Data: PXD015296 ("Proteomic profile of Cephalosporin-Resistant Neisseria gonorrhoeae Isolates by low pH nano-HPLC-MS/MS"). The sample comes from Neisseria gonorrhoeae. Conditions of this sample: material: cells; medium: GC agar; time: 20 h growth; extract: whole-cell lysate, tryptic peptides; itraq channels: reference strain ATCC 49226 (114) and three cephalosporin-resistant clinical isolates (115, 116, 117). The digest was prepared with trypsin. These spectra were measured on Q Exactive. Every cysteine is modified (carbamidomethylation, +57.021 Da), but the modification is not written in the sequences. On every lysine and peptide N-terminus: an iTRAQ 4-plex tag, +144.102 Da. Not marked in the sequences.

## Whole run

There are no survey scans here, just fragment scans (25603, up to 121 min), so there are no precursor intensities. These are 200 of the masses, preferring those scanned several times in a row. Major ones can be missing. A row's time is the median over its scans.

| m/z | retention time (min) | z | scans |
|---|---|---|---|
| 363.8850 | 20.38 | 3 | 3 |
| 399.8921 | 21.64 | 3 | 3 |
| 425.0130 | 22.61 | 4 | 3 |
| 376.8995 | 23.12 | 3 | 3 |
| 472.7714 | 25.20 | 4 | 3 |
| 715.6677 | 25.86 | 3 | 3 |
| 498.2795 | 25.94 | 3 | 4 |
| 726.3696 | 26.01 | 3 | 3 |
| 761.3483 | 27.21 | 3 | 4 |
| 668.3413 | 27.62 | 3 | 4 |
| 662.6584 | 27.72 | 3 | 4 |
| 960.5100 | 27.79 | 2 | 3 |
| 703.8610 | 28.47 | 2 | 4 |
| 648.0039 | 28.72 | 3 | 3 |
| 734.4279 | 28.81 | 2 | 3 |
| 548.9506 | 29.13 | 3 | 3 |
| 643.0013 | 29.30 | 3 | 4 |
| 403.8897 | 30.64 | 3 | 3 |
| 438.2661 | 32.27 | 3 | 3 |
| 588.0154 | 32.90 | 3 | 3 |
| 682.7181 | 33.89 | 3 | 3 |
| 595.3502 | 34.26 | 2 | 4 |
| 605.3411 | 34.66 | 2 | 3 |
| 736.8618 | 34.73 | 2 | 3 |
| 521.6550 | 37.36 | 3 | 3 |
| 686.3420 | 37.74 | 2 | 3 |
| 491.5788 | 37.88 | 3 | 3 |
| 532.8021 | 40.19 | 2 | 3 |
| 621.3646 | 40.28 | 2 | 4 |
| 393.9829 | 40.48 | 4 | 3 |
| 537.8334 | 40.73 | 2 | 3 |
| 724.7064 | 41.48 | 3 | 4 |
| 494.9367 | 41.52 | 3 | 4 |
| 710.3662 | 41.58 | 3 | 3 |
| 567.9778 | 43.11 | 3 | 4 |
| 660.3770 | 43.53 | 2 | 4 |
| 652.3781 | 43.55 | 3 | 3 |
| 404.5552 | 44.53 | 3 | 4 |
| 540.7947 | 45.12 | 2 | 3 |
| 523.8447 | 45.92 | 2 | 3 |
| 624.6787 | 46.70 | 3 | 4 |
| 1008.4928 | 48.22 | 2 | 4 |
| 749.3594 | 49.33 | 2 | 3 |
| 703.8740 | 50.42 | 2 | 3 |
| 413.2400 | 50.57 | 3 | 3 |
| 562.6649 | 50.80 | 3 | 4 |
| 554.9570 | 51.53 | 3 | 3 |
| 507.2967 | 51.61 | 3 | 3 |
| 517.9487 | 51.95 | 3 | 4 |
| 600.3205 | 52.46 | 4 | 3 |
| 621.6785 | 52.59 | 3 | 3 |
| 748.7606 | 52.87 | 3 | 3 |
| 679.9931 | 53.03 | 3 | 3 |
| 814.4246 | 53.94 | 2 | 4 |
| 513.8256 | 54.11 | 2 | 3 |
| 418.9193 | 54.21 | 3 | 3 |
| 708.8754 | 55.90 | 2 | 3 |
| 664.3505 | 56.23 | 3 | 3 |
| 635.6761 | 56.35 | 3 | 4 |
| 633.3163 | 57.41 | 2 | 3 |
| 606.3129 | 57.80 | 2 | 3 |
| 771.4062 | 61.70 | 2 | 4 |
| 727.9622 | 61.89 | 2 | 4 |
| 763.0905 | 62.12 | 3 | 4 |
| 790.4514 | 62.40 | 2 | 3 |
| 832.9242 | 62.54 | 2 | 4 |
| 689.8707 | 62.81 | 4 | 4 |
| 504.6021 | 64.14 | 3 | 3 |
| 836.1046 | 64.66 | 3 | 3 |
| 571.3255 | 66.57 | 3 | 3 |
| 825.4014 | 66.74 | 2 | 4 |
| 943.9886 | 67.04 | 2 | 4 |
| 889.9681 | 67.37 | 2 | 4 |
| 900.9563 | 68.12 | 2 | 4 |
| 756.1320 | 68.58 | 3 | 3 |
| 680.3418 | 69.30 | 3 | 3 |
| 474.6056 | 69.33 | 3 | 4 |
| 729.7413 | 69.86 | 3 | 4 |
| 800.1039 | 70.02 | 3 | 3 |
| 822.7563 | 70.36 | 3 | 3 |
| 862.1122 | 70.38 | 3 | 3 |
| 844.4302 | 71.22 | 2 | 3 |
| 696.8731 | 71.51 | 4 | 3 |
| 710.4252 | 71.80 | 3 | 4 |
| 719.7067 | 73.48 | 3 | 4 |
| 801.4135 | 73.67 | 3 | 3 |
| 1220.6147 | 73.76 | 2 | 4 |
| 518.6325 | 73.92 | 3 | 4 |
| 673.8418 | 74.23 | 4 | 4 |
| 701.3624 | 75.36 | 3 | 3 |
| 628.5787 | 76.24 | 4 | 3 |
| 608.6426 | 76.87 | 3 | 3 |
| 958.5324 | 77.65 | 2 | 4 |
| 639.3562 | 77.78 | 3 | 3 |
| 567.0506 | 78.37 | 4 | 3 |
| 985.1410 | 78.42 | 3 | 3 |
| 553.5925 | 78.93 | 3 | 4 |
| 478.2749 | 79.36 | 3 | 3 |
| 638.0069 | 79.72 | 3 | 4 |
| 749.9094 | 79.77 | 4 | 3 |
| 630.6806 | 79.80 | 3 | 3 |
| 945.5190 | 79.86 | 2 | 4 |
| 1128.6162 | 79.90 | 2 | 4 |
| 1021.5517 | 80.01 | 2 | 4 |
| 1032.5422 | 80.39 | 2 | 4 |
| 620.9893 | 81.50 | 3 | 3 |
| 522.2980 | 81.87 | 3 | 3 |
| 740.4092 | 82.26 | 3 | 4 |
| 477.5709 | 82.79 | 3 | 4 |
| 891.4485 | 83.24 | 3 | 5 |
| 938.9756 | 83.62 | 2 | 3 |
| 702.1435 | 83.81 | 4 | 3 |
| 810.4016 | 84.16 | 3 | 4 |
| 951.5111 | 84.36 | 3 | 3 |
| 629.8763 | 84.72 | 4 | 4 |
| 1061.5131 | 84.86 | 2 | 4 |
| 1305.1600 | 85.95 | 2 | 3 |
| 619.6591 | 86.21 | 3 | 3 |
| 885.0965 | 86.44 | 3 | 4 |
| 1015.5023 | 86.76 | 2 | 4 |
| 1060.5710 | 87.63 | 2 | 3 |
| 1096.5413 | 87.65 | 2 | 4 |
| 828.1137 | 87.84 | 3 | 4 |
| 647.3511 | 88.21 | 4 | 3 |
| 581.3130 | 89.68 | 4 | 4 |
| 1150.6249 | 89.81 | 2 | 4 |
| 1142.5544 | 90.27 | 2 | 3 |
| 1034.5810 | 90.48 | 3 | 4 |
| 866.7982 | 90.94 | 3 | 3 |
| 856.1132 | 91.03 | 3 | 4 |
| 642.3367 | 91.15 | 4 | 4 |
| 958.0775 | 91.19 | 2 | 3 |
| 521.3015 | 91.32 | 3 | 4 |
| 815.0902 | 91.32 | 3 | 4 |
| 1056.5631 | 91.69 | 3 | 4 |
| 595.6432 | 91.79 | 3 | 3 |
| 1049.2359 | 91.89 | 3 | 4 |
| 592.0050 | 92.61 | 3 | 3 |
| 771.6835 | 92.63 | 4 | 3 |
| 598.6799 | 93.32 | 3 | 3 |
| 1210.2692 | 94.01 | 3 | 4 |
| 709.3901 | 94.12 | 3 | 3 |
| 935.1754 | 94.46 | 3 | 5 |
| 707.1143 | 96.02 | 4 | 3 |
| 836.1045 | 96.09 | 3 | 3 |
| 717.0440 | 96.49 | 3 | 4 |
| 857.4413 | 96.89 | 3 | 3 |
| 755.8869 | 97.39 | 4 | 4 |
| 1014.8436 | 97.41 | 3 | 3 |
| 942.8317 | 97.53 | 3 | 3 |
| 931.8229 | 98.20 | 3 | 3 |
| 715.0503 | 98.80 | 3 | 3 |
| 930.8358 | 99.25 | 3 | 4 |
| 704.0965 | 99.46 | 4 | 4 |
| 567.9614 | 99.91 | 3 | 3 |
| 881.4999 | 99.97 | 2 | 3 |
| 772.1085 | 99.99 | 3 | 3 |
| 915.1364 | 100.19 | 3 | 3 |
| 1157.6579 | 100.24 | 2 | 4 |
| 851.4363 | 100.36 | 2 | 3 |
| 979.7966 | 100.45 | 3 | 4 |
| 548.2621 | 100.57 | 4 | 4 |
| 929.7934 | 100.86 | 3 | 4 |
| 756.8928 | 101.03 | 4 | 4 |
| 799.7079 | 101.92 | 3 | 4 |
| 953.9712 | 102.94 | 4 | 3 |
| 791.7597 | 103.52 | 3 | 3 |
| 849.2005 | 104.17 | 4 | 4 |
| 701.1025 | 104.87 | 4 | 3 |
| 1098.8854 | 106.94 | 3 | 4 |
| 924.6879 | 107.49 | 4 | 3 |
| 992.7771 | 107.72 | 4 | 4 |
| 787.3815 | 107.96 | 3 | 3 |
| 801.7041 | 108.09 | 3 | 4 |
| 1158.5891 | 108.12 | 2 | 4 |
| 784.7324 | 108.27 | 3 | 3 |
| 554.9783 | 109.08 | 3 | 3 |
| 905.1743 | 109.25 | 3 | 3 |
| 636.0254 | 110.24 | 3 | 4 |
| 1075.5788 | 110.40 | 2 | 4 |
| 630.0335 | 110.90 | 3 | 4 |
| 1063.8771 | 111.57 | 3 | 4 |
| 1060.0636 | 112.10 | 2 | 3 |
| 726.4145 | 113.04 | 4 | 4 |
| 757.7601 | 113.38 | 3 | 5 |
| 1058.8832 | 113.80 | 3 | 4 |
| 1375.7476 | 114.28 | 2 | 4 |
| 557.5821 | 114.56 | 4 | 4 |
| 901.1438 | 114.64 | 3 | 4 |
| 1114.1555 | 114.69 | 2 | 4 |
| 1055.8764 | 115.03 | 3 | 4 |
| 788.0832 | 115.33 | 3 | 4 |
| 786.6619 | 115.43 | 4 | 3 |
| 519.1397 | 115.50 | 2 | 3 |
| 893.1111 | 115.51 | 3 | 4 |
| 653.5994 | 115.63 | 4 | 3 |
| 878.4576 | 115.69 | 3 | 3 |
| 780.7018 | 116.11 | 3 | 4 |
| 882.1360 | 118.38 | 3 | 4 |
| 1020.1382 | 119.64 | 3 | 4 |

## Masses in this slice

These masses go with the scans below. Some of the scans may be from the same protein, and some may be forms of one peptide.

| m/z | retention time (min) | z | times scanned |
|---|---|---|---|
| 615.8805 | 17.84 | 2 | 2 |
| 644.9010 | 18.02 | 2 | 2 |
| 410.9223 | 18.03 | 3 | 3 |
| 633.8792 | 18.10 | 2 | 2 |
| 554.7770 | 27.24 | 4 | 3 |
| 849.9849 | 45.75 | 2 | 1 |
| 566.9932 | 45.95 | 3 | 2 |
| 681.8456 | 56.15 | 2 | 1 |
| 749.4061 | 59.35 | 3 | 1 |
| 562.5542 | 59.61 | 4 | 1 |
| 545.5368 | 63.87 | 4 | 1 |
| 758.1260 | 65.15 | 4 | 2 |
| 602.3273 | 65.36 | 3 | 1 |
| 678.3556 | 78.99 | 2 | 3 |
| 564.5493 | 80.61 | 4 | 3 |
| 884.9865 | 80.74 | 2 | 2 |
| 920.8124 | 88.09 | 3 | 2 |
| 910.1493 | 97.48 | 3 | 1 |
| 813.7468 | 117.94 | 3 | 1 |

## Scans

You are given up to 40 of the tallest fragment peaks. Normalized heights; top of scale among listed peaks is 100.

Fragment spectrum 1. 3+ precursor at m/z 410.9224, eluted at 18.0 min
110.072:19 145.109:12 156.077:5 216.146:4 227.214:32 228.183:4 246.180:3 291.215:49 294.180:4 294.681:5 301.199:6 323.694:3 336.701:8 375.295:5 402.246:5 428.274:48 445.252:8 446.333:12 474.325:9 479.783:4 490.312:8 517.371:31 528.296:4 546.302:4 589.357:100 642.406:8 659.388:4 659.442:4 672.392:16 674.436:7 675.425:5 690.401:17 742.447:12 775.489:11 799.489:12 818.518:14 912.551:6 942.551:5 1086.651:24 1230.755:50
Fragment matches: 110.072 = immonium H | 145.109 = whole tag | 291.215 = y(1) | 336.701 = b(4)-H2O^2 | 402.246 = b(5)^2 | 428.274 = y(2) | 446.333 = a(2) | 474.325 = b(2) | 589.357 = b(3) | 642.406 = y(4) | 672.392 = b(4)-H2O | 690.401 = b(4) | 1230.755 = precursor
Rank 1: GKDTLHK
How sure: very strong, 99%

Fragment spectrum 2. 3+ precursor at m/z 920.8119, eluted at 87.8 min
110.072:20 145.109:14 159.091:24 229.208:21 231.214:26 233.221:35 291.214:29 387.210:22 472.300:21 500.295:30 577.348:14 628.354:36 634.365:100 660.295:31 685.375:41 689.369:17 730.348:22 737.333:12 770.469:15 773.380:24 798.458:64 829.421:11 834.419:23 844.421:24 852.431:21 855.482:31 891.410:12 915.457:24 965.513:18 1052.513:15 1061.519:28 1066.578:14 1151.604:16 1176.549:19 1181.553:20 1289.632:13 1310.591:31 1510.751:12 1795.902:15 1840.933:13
Fragment matches: 145.109 = whole tag | 159.091 = immonium W | 291.214 = y(1) | 387.210 = b(3) | 472.300 = a(4) | 500.295 = b(4) | 577.348 = y(4) | 628.354 = b(5) | 634.365 = y(5) | 685.375 = b(6) | 770.469 = a(7) | 798.458 = b(7) | 834.419 = y(6)-H2O | 852.431 = y(6) | 855.482 = b(8) | 965.513 = y(7) | 1066.578 = b(10) | 1151.604 = y(8) | 1510.751 = b(14) | 1795.902 = b(16)
Rank 1: GQGIQGLGPNLTDDVWLW[+31.9898]GGTQK
How sure: strong, 90%

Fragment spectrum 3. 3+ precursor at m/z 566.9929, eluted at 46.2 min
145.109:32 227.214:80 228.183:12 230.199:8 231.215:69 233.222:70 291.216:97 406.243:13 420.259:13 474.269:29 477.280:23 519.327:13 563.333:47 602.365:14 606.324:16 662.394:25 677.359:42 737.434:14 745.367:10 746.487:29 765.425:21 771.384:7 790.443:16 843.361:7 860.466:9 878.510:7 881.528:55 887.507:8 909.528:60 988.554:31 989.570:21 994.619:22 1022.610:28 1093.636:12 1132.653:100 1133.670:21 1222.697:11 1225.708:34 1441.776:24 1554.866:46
Fragment matches: 145.109 = whole tag | 230.199 = a(1) | 291.216 = y(1) | 406.243 = y(2) | 474.269 = b(3) | 477.280 = y(3) | 606.324 = y(4) | 677.359 = y(5) | 790.443 = y(6) | 909.528 = b(5) | 994.619 = a(6) | 1022.610 = b(6) | 1222.697 = b(8) | 1225.708 = y(8) | 1441.776 = y(10)
Rank 1: LTDKYIAEADK
How sure: very strong, 99%

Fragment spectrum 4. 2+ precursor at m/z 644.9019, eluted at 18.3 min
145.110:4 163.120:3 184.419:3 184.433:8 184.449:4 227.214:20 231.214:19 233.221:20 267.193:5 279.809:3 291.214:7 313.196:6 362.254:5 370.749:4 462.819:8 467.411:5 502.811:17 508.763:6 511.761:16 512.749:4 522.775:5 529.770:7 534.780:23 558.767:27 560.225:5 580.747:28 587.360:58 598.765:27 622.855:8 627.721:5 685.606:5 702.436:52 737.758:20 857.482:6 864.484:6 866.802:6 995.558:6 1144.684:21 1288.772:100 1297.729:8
Fragment matches: 145.110 = whole tag | 291.214 = y(1) | 362.254 = y(2) | 587.360 = y(4) | 702.436 = b(4)
Rank 1: VAKDPQAK
How sure: weak, 45%

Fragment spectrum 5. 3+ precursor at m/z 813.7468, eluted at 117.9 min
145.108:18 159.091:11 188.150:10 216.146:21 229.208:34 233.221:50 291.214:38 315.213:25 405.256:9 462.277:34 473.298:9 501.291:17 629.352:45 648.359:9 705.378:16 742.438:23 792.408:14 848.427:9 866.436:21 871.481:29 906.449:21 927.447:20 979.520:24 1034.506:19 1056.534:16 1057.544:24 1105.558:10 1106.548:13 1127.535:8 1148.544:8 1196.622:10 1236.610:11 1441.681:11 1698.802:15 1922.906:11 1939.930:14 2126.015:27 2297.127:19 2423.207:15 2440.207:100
Fragment matches: no ion series assigned
Rank 1: unassigned

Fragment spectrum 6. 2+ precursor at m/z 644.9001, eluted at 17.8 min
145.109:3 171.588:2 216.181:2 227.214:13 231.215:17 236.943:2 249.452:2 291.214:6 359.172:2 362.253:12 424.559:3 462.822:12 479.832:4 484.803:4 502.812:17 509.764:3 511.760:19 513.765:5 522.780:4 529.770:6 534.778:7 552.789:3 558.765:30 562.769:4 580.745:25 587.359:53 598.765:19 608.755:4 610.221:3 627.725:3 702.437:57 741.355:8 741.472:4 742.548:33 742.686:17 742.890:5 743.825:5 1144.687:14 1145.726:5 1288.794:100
Fragment matches: 145.109 = whole tag | 216.181 = a(1) | 291.214 = y(1) | 362.253 = y(2) | 587.359 = y(4) | 702.437 = b(4) | 1288.794 = precursor
Rank 1: VAKDPQAK
How sure: weak, 45%

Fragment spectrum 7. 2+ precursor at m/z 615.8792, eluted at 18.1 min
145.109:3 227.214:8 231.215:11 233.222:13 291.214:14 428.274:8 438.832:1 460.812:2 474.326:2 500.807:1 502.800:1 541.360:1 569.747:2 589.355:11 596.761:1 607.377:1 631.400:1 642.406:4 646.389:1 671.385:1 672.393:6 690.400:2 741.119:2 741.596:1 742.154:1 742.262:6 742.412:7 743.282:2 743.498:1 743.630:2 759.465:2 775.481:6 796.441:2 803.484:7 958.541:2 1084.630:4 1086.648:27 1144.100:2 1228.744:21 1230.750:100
The same neutral mass as scan 1, in a different charge state and at about the same time. The peaks in common include scan 1's b(2), b(3), b(4), y(1), y(2) and y(4).
Fragment matches: 145.109 = whole tag | 291.214 = y(1) | 428.274 = y(2) | 474.326 = b(2) | 541.360 = y(3) | 589.355 = b(3) | 642.406 = y(4) | 672.393 = b(4)-H2O | 690.400 = b(4) | 803.484 = b(5) | 1230.750 = precursor
Rank 1: GKDTLHK
How sure: very strong, 99%

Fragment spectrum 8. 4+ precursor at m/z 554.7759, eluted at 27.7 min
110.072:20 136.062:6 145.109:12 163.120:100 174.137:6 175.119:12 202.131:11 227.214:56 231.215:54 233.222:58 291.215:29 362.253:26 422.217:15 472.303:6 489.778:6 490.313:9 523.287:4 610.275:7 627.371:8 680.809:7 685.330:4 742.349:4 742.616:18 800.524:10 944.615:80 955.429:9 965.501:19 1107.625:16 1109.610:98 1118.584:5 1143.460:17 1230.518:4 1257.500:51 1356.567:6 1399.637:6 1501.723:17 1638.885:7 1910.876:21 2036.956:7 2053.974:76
Fragment matches: no ion series assigned
Rank 1: not identified

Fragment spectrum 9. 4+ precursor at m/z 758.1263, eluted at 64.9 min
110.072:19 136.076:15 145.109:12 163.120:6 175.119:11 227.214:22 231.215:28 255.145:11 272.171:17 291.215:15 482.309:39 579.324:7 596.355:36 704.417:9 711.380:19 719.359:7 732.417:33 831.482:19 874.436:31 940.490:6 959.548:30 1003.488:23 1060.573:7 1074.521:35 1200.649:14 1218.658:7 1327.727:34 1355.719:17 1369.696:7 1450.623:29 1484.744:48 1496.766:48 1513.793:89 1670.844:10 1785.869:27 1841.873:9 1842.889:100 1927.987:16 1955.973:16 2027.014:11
Fragment matches: 110.072 = immonium H | 136.076 = immonium Y | 145.109 = whole tag | 175.119 = y(1) | 255.145 = y(2)-NH3 | 272.171 = y(2) | 482.309 = y(4) | 579.324 = y(5)-NH3 | 596.355 = y(5) | 704.417 = a(4) | 711.380 = y(6) | 719.359 = b(17)^3 | 732.417 = b(4) | 831.482 = b(5) | 874.436 = y(7) | 959.548 = b(6) | 1003.488 = y(8) | 1074.521 = y(9) | 1200.649 = b(9)-H2O | 1218.658 = b(9) | 1327.727 = a(10) | 1355.719 = b(10) | 1484.744 = b(11) | 1670.844 = b(12) | 1785.869 = b(13) | 1842.889 = b(14) | 1927.987 = a(15) | 1955.973 = b(15) | 2027.014 = b(16)
Rank 1: KGEEVQTTGHEWDGIAEYDNPLPR
How sure: very strong, 99%

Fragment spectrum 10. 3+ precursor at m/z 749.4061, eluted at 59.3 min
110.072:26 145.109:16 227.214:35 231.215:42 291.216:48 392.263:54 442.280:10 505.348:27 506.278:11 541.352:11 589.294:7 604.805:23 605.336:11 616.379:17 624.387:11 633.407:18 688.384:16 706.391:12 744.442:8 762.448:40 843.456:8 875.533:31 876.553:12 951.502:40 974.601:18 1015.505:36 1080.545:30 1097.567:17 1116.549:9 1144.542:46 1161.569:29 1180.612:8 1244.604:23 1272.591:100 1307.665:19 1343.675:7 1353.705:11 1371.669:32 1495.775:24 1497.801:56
Fragment matches: 110.072 = immonium H | 145.109 = whole tag | 291.216 = y(1) | 392.263 = y(2) | 442.280 = b(3)-CH4SO | 505.348 = y(3) | 506.278 = b(3) | 616.379 = y(4)-NH3 | 633.407 = y(4) | 688.384 = b(5)-H2O | 706.391 = b(5) | 744.442 = y(5)-H2O | 762.448 = y(5) | 843.456 = b(6) | 875.533 = y(6) | 951.502 = b(8)-CH4SO | 974.601 = y(7) | 1015.505 = b(8) | 1080.545 = b(9)-CH4SO | 1116.549 = a(9) | 1144.542 = b(9) | 1244.604 = a(10) | 1272.591 = b(10) | 1307.665 = b(11)-CH4SO | 1343.675 = a(11) | 1371.669 = b(11)
Rank 1: M[+15.9949]TIVTHGDEQVIEQITK
How sure: very strong, 99%

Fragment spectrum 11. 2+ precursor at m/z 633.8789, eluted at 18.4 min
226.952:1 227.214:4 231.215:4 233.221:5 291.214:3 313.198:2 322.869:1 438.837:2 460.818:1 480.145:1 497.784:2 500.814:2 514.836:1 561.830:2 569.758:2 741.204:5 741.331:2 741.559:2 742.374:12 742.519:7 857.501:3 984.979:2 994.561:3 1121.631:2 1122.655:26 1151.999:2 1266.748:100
Fragment matches: no ion series assigned
Rank 1: unknown

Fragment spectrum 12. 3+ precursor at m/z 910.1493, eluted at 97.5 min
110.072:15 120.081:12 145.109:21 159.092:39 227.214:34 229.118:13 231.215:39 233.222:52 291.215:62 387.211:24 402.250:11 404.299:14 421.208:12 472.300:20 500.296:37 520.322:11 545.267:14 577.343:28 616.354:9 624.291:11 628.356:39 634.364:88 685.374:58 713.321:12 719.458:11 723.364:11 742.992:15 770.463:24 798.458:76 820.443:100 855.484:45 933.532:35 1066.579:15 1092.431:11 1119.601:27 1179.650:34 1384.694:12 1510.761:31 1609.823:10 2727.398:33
Relative to scan 2, the neutral mass is about 31.99 Da lighter. The peaks in common include that scan's b(6), b(7), b(8), b(10), b(14), y(1), y(4) and y(5). Shifted by that mass: scan 2's y(6) to 820.443, y(7) to 933.532, y(8) to 1119.601.
Fragment matches: 145.109 = whole tag | 159.092 = immonium W | 291.215 = y(1) | 387.211 = b(3) | 402.250 = y(2)-NH3 | 472.300 = a(4) | 500.296 = b(4) | 520.322 = y(3) | 577.343 = y(4) | 616.354 = y(5)-H2O | 628.356 = b(5) | 634.364 = y(5) | 685.374 = b(6) | 770.463 = a(7) | 798.458 = b(7) | 820.443 = y(6) | 855.484 = b(8) | 933.532 = y(7) | 1066.579 = b(10) | 1119.601 = y(8) | 1179.650 = b(11) | 1510.761 = b(14) | 1609.823 = b(15)
Rank 1: GQGIQGLGPNLTDDVWLWGGTQK
How sure: very strong, 99%

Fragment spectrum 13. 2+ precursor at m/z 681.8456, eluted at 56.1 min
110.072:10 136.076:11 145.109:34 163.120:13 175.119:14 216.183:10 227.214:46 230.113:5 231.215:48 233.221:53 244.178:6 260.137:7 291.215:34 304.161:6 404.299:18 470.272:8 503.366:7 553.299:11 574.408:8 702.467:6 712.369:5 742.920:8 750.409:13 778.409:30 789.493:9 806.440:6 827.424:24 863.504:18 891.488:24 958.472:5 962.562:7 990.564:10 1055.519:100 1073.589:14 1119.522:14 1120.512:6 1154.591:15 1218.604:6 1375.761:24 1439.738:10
Fragment matches: 145.109 = whole tag | 175.119 = y(1) | 216.183 = a(1) | 244.178 = b(1) | 304.161 = y(2) | 827.424 = y(7)-CH4SO | 958.472 = y(8)-CH4SO | 1055.519 = y(9)-CH4SO | 1119.522 = y(9)
Rank 1: VPMPM[+15.9949]LTEER
How sure: very weak, 25%
Competing matches: VPM[+15.9949]PMLTEER, very weak, 20%
The doubt is over which residue is modified.

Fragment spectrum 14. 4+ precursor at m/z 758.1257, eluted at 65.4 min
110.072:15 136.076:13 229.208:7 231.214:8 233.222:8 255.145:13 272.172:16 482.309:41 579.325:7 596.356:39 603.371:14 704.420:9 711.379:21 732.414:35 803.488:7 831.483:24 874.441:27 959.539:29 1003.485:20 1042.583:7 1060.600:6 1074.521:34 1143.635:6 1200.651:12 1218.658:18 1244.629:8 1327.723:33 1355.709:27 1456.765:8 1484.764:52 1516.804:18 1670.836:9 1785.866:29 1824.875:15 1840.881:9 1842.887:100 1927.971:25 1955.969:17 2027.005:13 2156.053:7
Same precursor as scan 9. The peaks in common include scan 9's b(16), y(2), y(4), y(5), y(6), y(7), y(8) and y(9).
Fragment matches: 110.072 = immonium H | 136.076 = immonium Y | 255.145 = y(2)-NH3 | 272.172 = y(2) | 482.309 = y(4) | 579.325 = y(5)-NH3 | 596.356 = y(5) | 603.371 = b(3) | 704.420 = a(4) | 711.379 = y(6) | 732.414 = b(4) | 803.488 = a(5) | 831.483 = b(5) | 874.441 = y(7) | 959.539 = b(6) | 1003.485 = y(8) | 1042.583 = b(7)-H2O | 1074.521 = y(9) | 1143.635 = b(8)-H2O | 1200.651 = b(9)-H2O | 1218.658 = b(9) | 1244.629 = y(11) | 1327.723 = a(10) | 1355.709 = b(10) | 1456.765 = a(11) | 1484.764 = b(11) | 1670.836 = b(12) | 1785.866 = b(13) | 1824.875 = b(14)-H2O | 1842.887 = b(14) | 1927.971 = a(15) | 1955.969 = b(15) | 2027.005 = b(16) | 2156.053 = b(17)
Rank 1: KGEEVQTTGHEWDGIAEYDNPLPR
How sure: very strong, 99%

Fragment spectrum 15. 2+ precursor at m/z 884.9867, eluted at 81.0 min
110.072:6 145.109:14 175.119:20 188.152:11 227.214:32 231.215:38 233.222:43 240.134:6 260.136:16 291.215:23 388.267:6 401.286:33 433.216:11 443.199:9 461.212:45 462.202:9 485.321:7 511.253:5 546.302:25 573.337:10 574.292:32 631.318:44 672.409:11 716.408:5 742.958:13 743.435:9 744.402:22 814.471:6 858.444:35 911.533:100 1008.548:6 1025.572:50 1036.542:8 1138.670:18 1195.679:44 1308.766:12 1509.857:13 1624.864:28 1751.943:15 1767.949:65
Fragment matches: 145.109 = whole tag | 175.119 = y(1) | 240.134 = internal PAA | 260.136 = b(1) | 401.286 = y(3) | 433.216 = a(3) | 443.199 = b(3)-H2O | 461.212 = b(3) | 511.253 = internal PAAVGD | 546.302 = a(4) | 573.337 = y(5) | 574.292 = b(4) | 631.318 = b(5) | 672.409 = y(6) | 716.408 = a(6) | 743.435 = y(7) | 744.402 = b(6) | 814.471 = y(8) | 858.444 = b(7) | 911.533 = y(9) | 1008.548 = y(10)-NH3 | 1025.572 = y(10) | 1138.670 = y(11) | 1195.679 = y(12) | 1308.766 = y(13) | 1509.857 = y(15)
Rank 1: DSNLGLNPAAVGDLIR
How sure: very strong, 99%

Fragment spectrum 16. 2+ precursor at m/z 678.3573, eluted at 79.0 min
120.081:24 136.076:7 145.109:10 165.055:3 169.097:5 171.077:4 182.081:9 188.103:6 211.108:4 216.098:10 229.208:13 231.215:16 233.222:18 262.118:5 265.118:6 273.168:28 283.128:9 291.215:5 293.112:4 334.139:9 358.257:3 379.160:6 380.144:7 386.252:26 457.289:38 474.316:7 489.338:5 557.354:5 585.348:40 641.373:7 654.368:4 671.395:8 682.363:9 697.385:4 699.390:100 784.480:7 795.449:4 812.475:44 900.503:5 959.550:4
Fragment matches: 120.081 = immonium F | 136.076 = immonium Y | 145.109 = whole tag | 182.081 = y(1) | 188.103 = internal NT-CO | 216.098 = internal NT | 262.118 = internal FN | 265.118 = y(2)-H2O | 273.168 = b(1) | 283.128 = y(2) | 358.257 = a(2) | 379.160 = y(3)-H2O | 380.144 = y(3)-NH3 | 386.252 = b(2) | 457.289 = b(3) | 557.354 = a(4) | 585.348 = b(4) | 671.395 = a(5) | 682.363 = b(5)-NH3 | 699.390 = b(5) | 784.480 = a(6) | 795.449 = b(6)-NH3 | 812.475 = b(6) | 959.550 = b(7)
Rank 1: QIAQNLFNTY
How sure: very strong, 99%

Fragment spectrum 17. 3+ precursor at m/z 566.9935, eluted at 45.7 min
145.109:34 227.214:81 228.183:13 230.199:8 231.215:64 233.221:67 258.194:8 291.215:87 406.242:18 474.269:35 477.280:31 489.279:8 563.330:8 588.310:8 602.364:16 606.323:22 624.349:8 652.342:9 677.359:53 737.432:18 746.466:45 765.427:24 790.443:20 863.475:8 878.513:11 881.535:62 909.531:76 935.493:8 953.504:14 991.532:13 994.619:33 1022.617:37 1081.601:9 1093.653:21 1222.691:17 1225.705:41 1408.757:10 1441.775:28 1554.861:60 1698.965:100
Same precursor as scan 3. The peaks in common include scan 3's y(1), y(2), y(3), y(4), y(5), y(6), y(8) and y(10).
Fragment matches: 145.109 = whole tag | 230.199 = a(1) | 258.194 = b(1) | 291.215 = y(1) | 406.242 = y(2) | 474.269 = b(3) | 477.280 = y(3) | 489.279 = internal TDK | 588.310 = y(4)-H2O | 606.323 = y(4) | 652.342 = internal TDKY | 677.359 = y(5) | 746.466 = b(4) | 790.443 = y(6) | 881.535 = a(5) | 909.531 = b(5) | 935.493 = y(7)-H2O | 953.504 = y(7) | 994.619 = a(6) | 1022.617 = b(6) | 1093.653 = b(7) | 1222.691 = b(8) | 1225.705 = y(8) | 1408.757 = b(10) | 1441.775 = y(10) | 1698.965 = precursor
Rank 1: LTDKYIAEADK
How sure: very strong, 99%

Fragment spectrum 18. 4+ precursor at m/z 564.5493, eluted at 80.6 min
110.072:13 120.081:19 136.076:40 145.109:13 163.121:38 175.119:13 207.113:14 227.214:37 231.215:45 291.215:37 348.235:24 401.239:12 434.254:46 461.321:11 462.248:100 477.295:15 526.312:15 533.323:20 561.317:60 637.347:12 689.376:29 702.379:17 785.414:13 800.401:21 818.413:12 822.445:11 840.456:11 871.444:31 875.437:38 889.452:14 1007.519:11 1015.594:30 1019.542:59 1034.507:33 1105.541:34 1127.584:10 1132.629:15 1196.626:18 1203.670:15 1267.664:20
Fragment matches: no ion series assigned
Rank 1: unidentified

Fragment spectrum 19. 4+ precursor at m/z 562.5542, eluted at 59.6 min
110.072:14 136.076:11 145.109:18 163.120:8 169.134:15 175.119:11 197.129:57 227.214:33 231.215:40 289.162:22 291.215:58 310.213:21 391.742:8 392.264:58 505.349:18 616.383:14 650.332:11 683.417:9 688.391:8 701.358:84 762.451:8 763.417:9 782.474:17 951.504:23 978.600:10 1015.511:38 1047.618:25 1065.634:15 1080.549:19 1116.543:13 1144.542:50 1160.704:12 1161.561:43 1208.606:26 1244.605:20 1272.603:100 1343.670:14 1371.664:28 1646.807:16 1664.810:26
Fragment matches: 110.072 = immonium H | 145.109 = whole tag | 291.215 = y(1) | 392.264 = y(2) | 505.349 = y(3) | 616.383 = y(4)-NH3 | 688.391 = b(5)-H2O | 762.451 = y(5) | 951.504 = b(8)-CH4SO | 1015.511 = b(8) | 1080.549 = b(9)-CH4SO | 1116.543 = a(9) | 1144.542 = b(9) | 1208.606 = b(10)-CH4SO | 1244.605 = a(10) | 1272.603 = b(10) | 1343.670 = a(11) | 1371.664 = b(11)
Rank 1: M[+15.9949]TIVTHGDEQVIEQITK isolated at M+1
How sure: very strong, 98%

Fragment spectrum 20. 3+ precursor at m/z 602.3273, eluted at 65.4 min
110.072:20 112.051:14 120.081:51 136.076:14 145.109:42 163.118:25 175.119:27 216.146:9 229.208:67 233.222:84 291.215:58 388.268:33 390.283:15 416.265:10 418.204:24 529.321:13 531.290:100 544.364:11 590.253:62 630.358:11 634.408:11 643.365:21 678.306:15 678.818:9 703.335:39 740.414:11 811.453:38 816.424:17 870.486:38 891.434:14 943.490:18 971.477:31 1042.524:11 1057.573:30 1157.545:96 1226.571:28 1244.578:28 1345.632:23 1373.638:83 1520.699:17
Fragment matches: 145.109 = whole tag | 175.119 = y(1) | 643.365 = b(5)-H2O
Rank 1: GTTRTDNTLLERQR
How sure: weak, 60%

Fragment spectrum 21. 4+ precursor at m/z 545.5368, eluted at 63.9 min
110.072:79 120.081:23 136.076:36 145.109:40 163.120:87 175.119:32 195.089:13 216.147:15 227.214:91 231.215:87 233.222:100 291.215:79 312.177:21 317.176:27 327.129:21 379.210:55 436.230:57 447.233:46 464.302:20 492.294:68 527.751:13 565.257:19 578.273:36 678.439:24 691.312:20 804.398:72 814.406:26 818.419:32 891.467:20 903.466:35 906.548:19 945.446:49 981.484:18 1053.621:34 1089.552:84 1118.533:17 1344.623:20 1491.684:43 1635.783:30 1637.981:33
Fragment matches: 110.072 = immonium H | 120.081 = immonium F | 145.109 = whole tag | 291.215 = y(1) | 447.233 = b(3) | 578.273 = b(4) | 678.439 = y(3) | 906.548 = y(5) | 1053.621 = y(6)
Rank 1: SSQMPAWGHFLDKDK
How sure: strong, 90%

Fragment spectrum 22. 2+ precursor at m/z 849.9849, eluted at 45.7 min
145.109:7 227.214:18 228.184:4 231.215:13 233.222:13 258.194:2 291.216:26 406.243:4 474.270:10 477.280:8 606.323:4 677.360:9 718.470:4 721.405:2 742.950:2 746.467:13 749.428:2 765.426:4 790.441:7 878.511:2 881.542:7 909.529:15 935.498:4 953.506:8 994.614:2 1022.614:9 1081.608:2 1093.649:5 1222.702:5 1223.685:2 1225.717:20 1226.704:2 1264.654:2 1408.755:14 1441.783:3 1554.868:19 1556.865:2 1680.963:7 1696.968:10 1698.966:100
The same neutral mass as scan 3, in a different charge state and at about the same time. Shared peaks include scan 3's b(8), y(1), y(2), y(3), y(4), y(5), y(6) and y(10).
Fragment matches: 145.109 = whole tag | 258.194 = b(1) | 291.216 = y(1) | 406.243 = y(2) | 474.270 = b(3) | 477.280 = y(3) | 606.323 = y(4) | 677.360 = y(5) | 718.470 = a(4) | 746.467 = b(4) | 790.441 = y(6) | 881.542 = a(5) | 909.529 = b(5) | 935.498 = y(7)-H2O | 953.506 = y(7) | 994.614 = a(6) | 1022.614 = b(6) | 1093.649 = b(7) | 1222.702 = b(8) | 1408.755 = b(10) | 1441.783 = y(10) | 1698.966 = precursor
Rank 1: LTDKYIAEADK
How sure: very strong, 99%

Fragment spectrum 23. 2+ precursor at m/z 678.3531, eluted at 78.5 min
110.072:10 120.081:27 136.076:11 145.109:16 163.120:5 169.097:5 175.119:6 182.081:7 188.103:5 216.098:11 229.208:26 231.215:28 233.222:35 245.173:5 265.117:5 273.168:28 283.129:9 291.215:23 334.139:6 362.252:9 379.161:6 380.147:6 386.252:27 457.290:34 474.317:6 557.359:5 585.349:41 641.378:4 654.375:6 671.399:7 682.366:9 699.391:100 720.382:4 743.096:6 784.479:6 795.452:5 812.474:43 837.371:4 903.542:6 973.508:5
Same precursor as scan 16. The peaks in common include scan 16's b(1), b(2), b(3), b(4), b(5), b(6), y(1) and y(2).
Fragment matches: 120.081 = immonium F | 136.076 = immonium Y | 145.109 = whole tag | 182.081 = y(1) | 188.103 = internal NT-CO | 216.098 = internal NT | 245.173 = a(1) | 265.117 = y(2)-H2O | 273.168 = b(1) | 283.129 = y(2) | 379.161 = y(3)-H2O | 380.147 = y(3)-NH3 | 386.252 = b(2) | 457.290 = b(3) | 585.349 = b(4) | 671.399 = a(5) | 682.366 = b(5)-NH3 | 699.391 = b(5) | 784.479 = a(6) | 795.452 = b(6)-NH3 | 812.474 = b(6)
Rank 1: QIAQNLFNTY
How sure: strong, 90%

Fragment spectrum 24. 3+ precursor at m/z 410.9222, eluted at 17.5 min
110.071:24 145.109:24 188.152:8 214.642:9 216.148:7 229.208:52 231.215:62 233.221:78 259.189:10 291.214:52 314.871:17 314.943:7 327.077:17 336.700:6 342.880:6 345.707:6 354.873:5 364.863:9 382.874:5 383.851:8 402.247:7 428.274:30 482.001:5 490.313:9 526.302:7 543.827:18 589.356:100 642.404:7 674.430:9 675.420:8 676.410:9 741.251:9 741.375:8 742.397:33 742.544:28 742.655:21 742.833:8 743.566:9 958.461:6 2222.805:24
The same precursor as scan 1. The peaks in common include that scan's b(3), b(5)^2, y(1), y(2) and y(4).
Fragment matches: 110.071 = immonium H | 145.109 = whole tag | 214.642 = y(2)^2 | 291.214 = y(1) | 336.700 = b(4)-H2O^2 | 345.707 = b(4)^2 | 402.247 = b(5)^2 | 428.274 = y(2) | 589.356 = b(3) | 642.404 = y(4)
Rank 1: GKDTLHK
How sure: strong, 95%

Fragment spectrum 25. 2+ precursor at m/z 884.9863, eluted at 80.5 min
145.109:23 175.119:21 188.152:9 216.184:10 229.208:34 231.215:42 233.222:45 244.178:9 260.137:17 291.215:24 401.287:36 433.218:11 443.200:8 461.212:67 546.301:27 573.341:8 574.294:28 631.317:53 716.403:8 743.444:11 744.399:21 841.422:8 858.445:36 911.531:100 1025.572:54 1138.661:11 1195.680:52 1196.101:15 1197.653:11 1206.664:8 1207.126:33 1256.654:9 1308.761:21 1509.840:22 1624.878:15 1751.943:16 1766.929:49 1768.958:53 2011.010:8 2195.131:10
Same precursor as scan 15. Shared peaks include that scan's y(5), y(7), y(9), y(10), y(11), y(12), y(13) and y(15).
Fragment matches: 145.109 = whole tag | 175.119 = y(1) | 260.137 = b(1) | 401.287 = y(3) | 433.218 = a(3) | 443.200 = b(3)-H2O | 461.212 = b(3) | 546.301 = a(4) | 573.341 = y(5) | 574.294 = b(4) | 631.317 = b(5) | 716.403 = a(6) | 743.444 = y(7) | 744.399 = b(6) | 841.422 = b(7)-NH3 | 858.445 = b(7) | 911.531 = y(9) | 1025.572 = y(10) | 1138.661 = y(11) | 1195.680 = y(12) | 1308.761 = y(13) | 1509.840 = y(15) | 1768.958 = precursor
Rank 1: DSNLGLNPAAVGDLIR
How sure: very strong, 99%

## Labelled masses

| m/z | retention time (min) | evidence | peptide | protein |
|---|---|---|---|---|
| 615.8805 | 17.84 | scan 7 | GKDTLHK | ccoP2 |
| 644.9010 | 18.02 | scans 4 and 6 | VAKDPQAK (only a guess) | ccoP2, if the peptide is right |
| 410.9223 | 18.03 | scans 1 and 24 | GKDTLHK | ccoP2 |
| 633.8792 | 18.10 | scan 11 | no label | - |
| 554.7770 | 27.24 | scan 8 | no label | - |
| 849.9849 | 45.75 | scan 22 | LTDKYIAEADK | frr |
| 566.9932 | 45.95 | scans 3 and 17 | LTDKYIAEADK | frr |
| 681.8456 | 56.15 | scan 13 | VPMPM[+15.9949]LTEER (only a guess) | frr, if the peptide is right |
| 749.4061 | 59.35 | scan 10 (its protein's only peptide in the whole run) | M[+15.9949]TIVTHGDEQVIEQITK | ilvN (rests on one peptide) |
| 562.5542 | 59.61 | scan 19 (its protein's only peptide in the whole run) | M[+15.9949]TIVTHGDEQVIEQITK isolated at M+1 | ilvN (rests on one peptide) |
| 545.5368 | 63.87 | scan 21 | SSQMPAWGHFLDKDK | ccoP2 |
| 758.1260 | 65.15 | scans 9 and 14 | KGEEVQTTGHEWDGIAEYDNPLPR | ccoP2 |
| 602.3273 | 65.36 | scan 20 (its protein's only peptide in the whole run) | GTTRTDNTLLERQR (uncertain) | TetM (D5K9G2), if the peptide is right (rests on one peptide) |
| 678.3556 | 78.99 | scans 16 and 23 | QIAQNLFNTY | ccoP2 |
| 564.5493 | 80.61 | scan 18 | no label | - |
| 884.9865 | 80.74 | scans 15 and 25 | DSNLGLNPAAVGDLIR | frr |
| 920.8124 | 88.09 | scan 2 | GQGIQGLGPNLTDDVWLW[+31.9898]GGTQK | ccoP2 |
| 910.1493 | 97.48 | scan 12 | GQGIQGLGPNLTDDVWLWGGTQK | ccoP2 |
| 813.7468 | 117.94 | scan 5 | no label | - |

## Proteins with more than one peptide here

- Scans 1, 2, 7, 9, 12, 14, 16, 21, 23 and 24: 5 peptides of Cytochrome c oxidase subunit III (ccoP2, A0A378VTK4). These scans cover residues 106-129, 201-210, 310-332, 343-357 and 459-465 of its 503 residues. Scans 4 and 6 may belong here too.
- Scans 3, 15, 17, 22 and 25: 2 peptides of Ribosome-recycling factor (frr, Q5F5X3). These scans cover residues 84-99 and 163-173 of its 185 residues. Scan 13 may belong here too.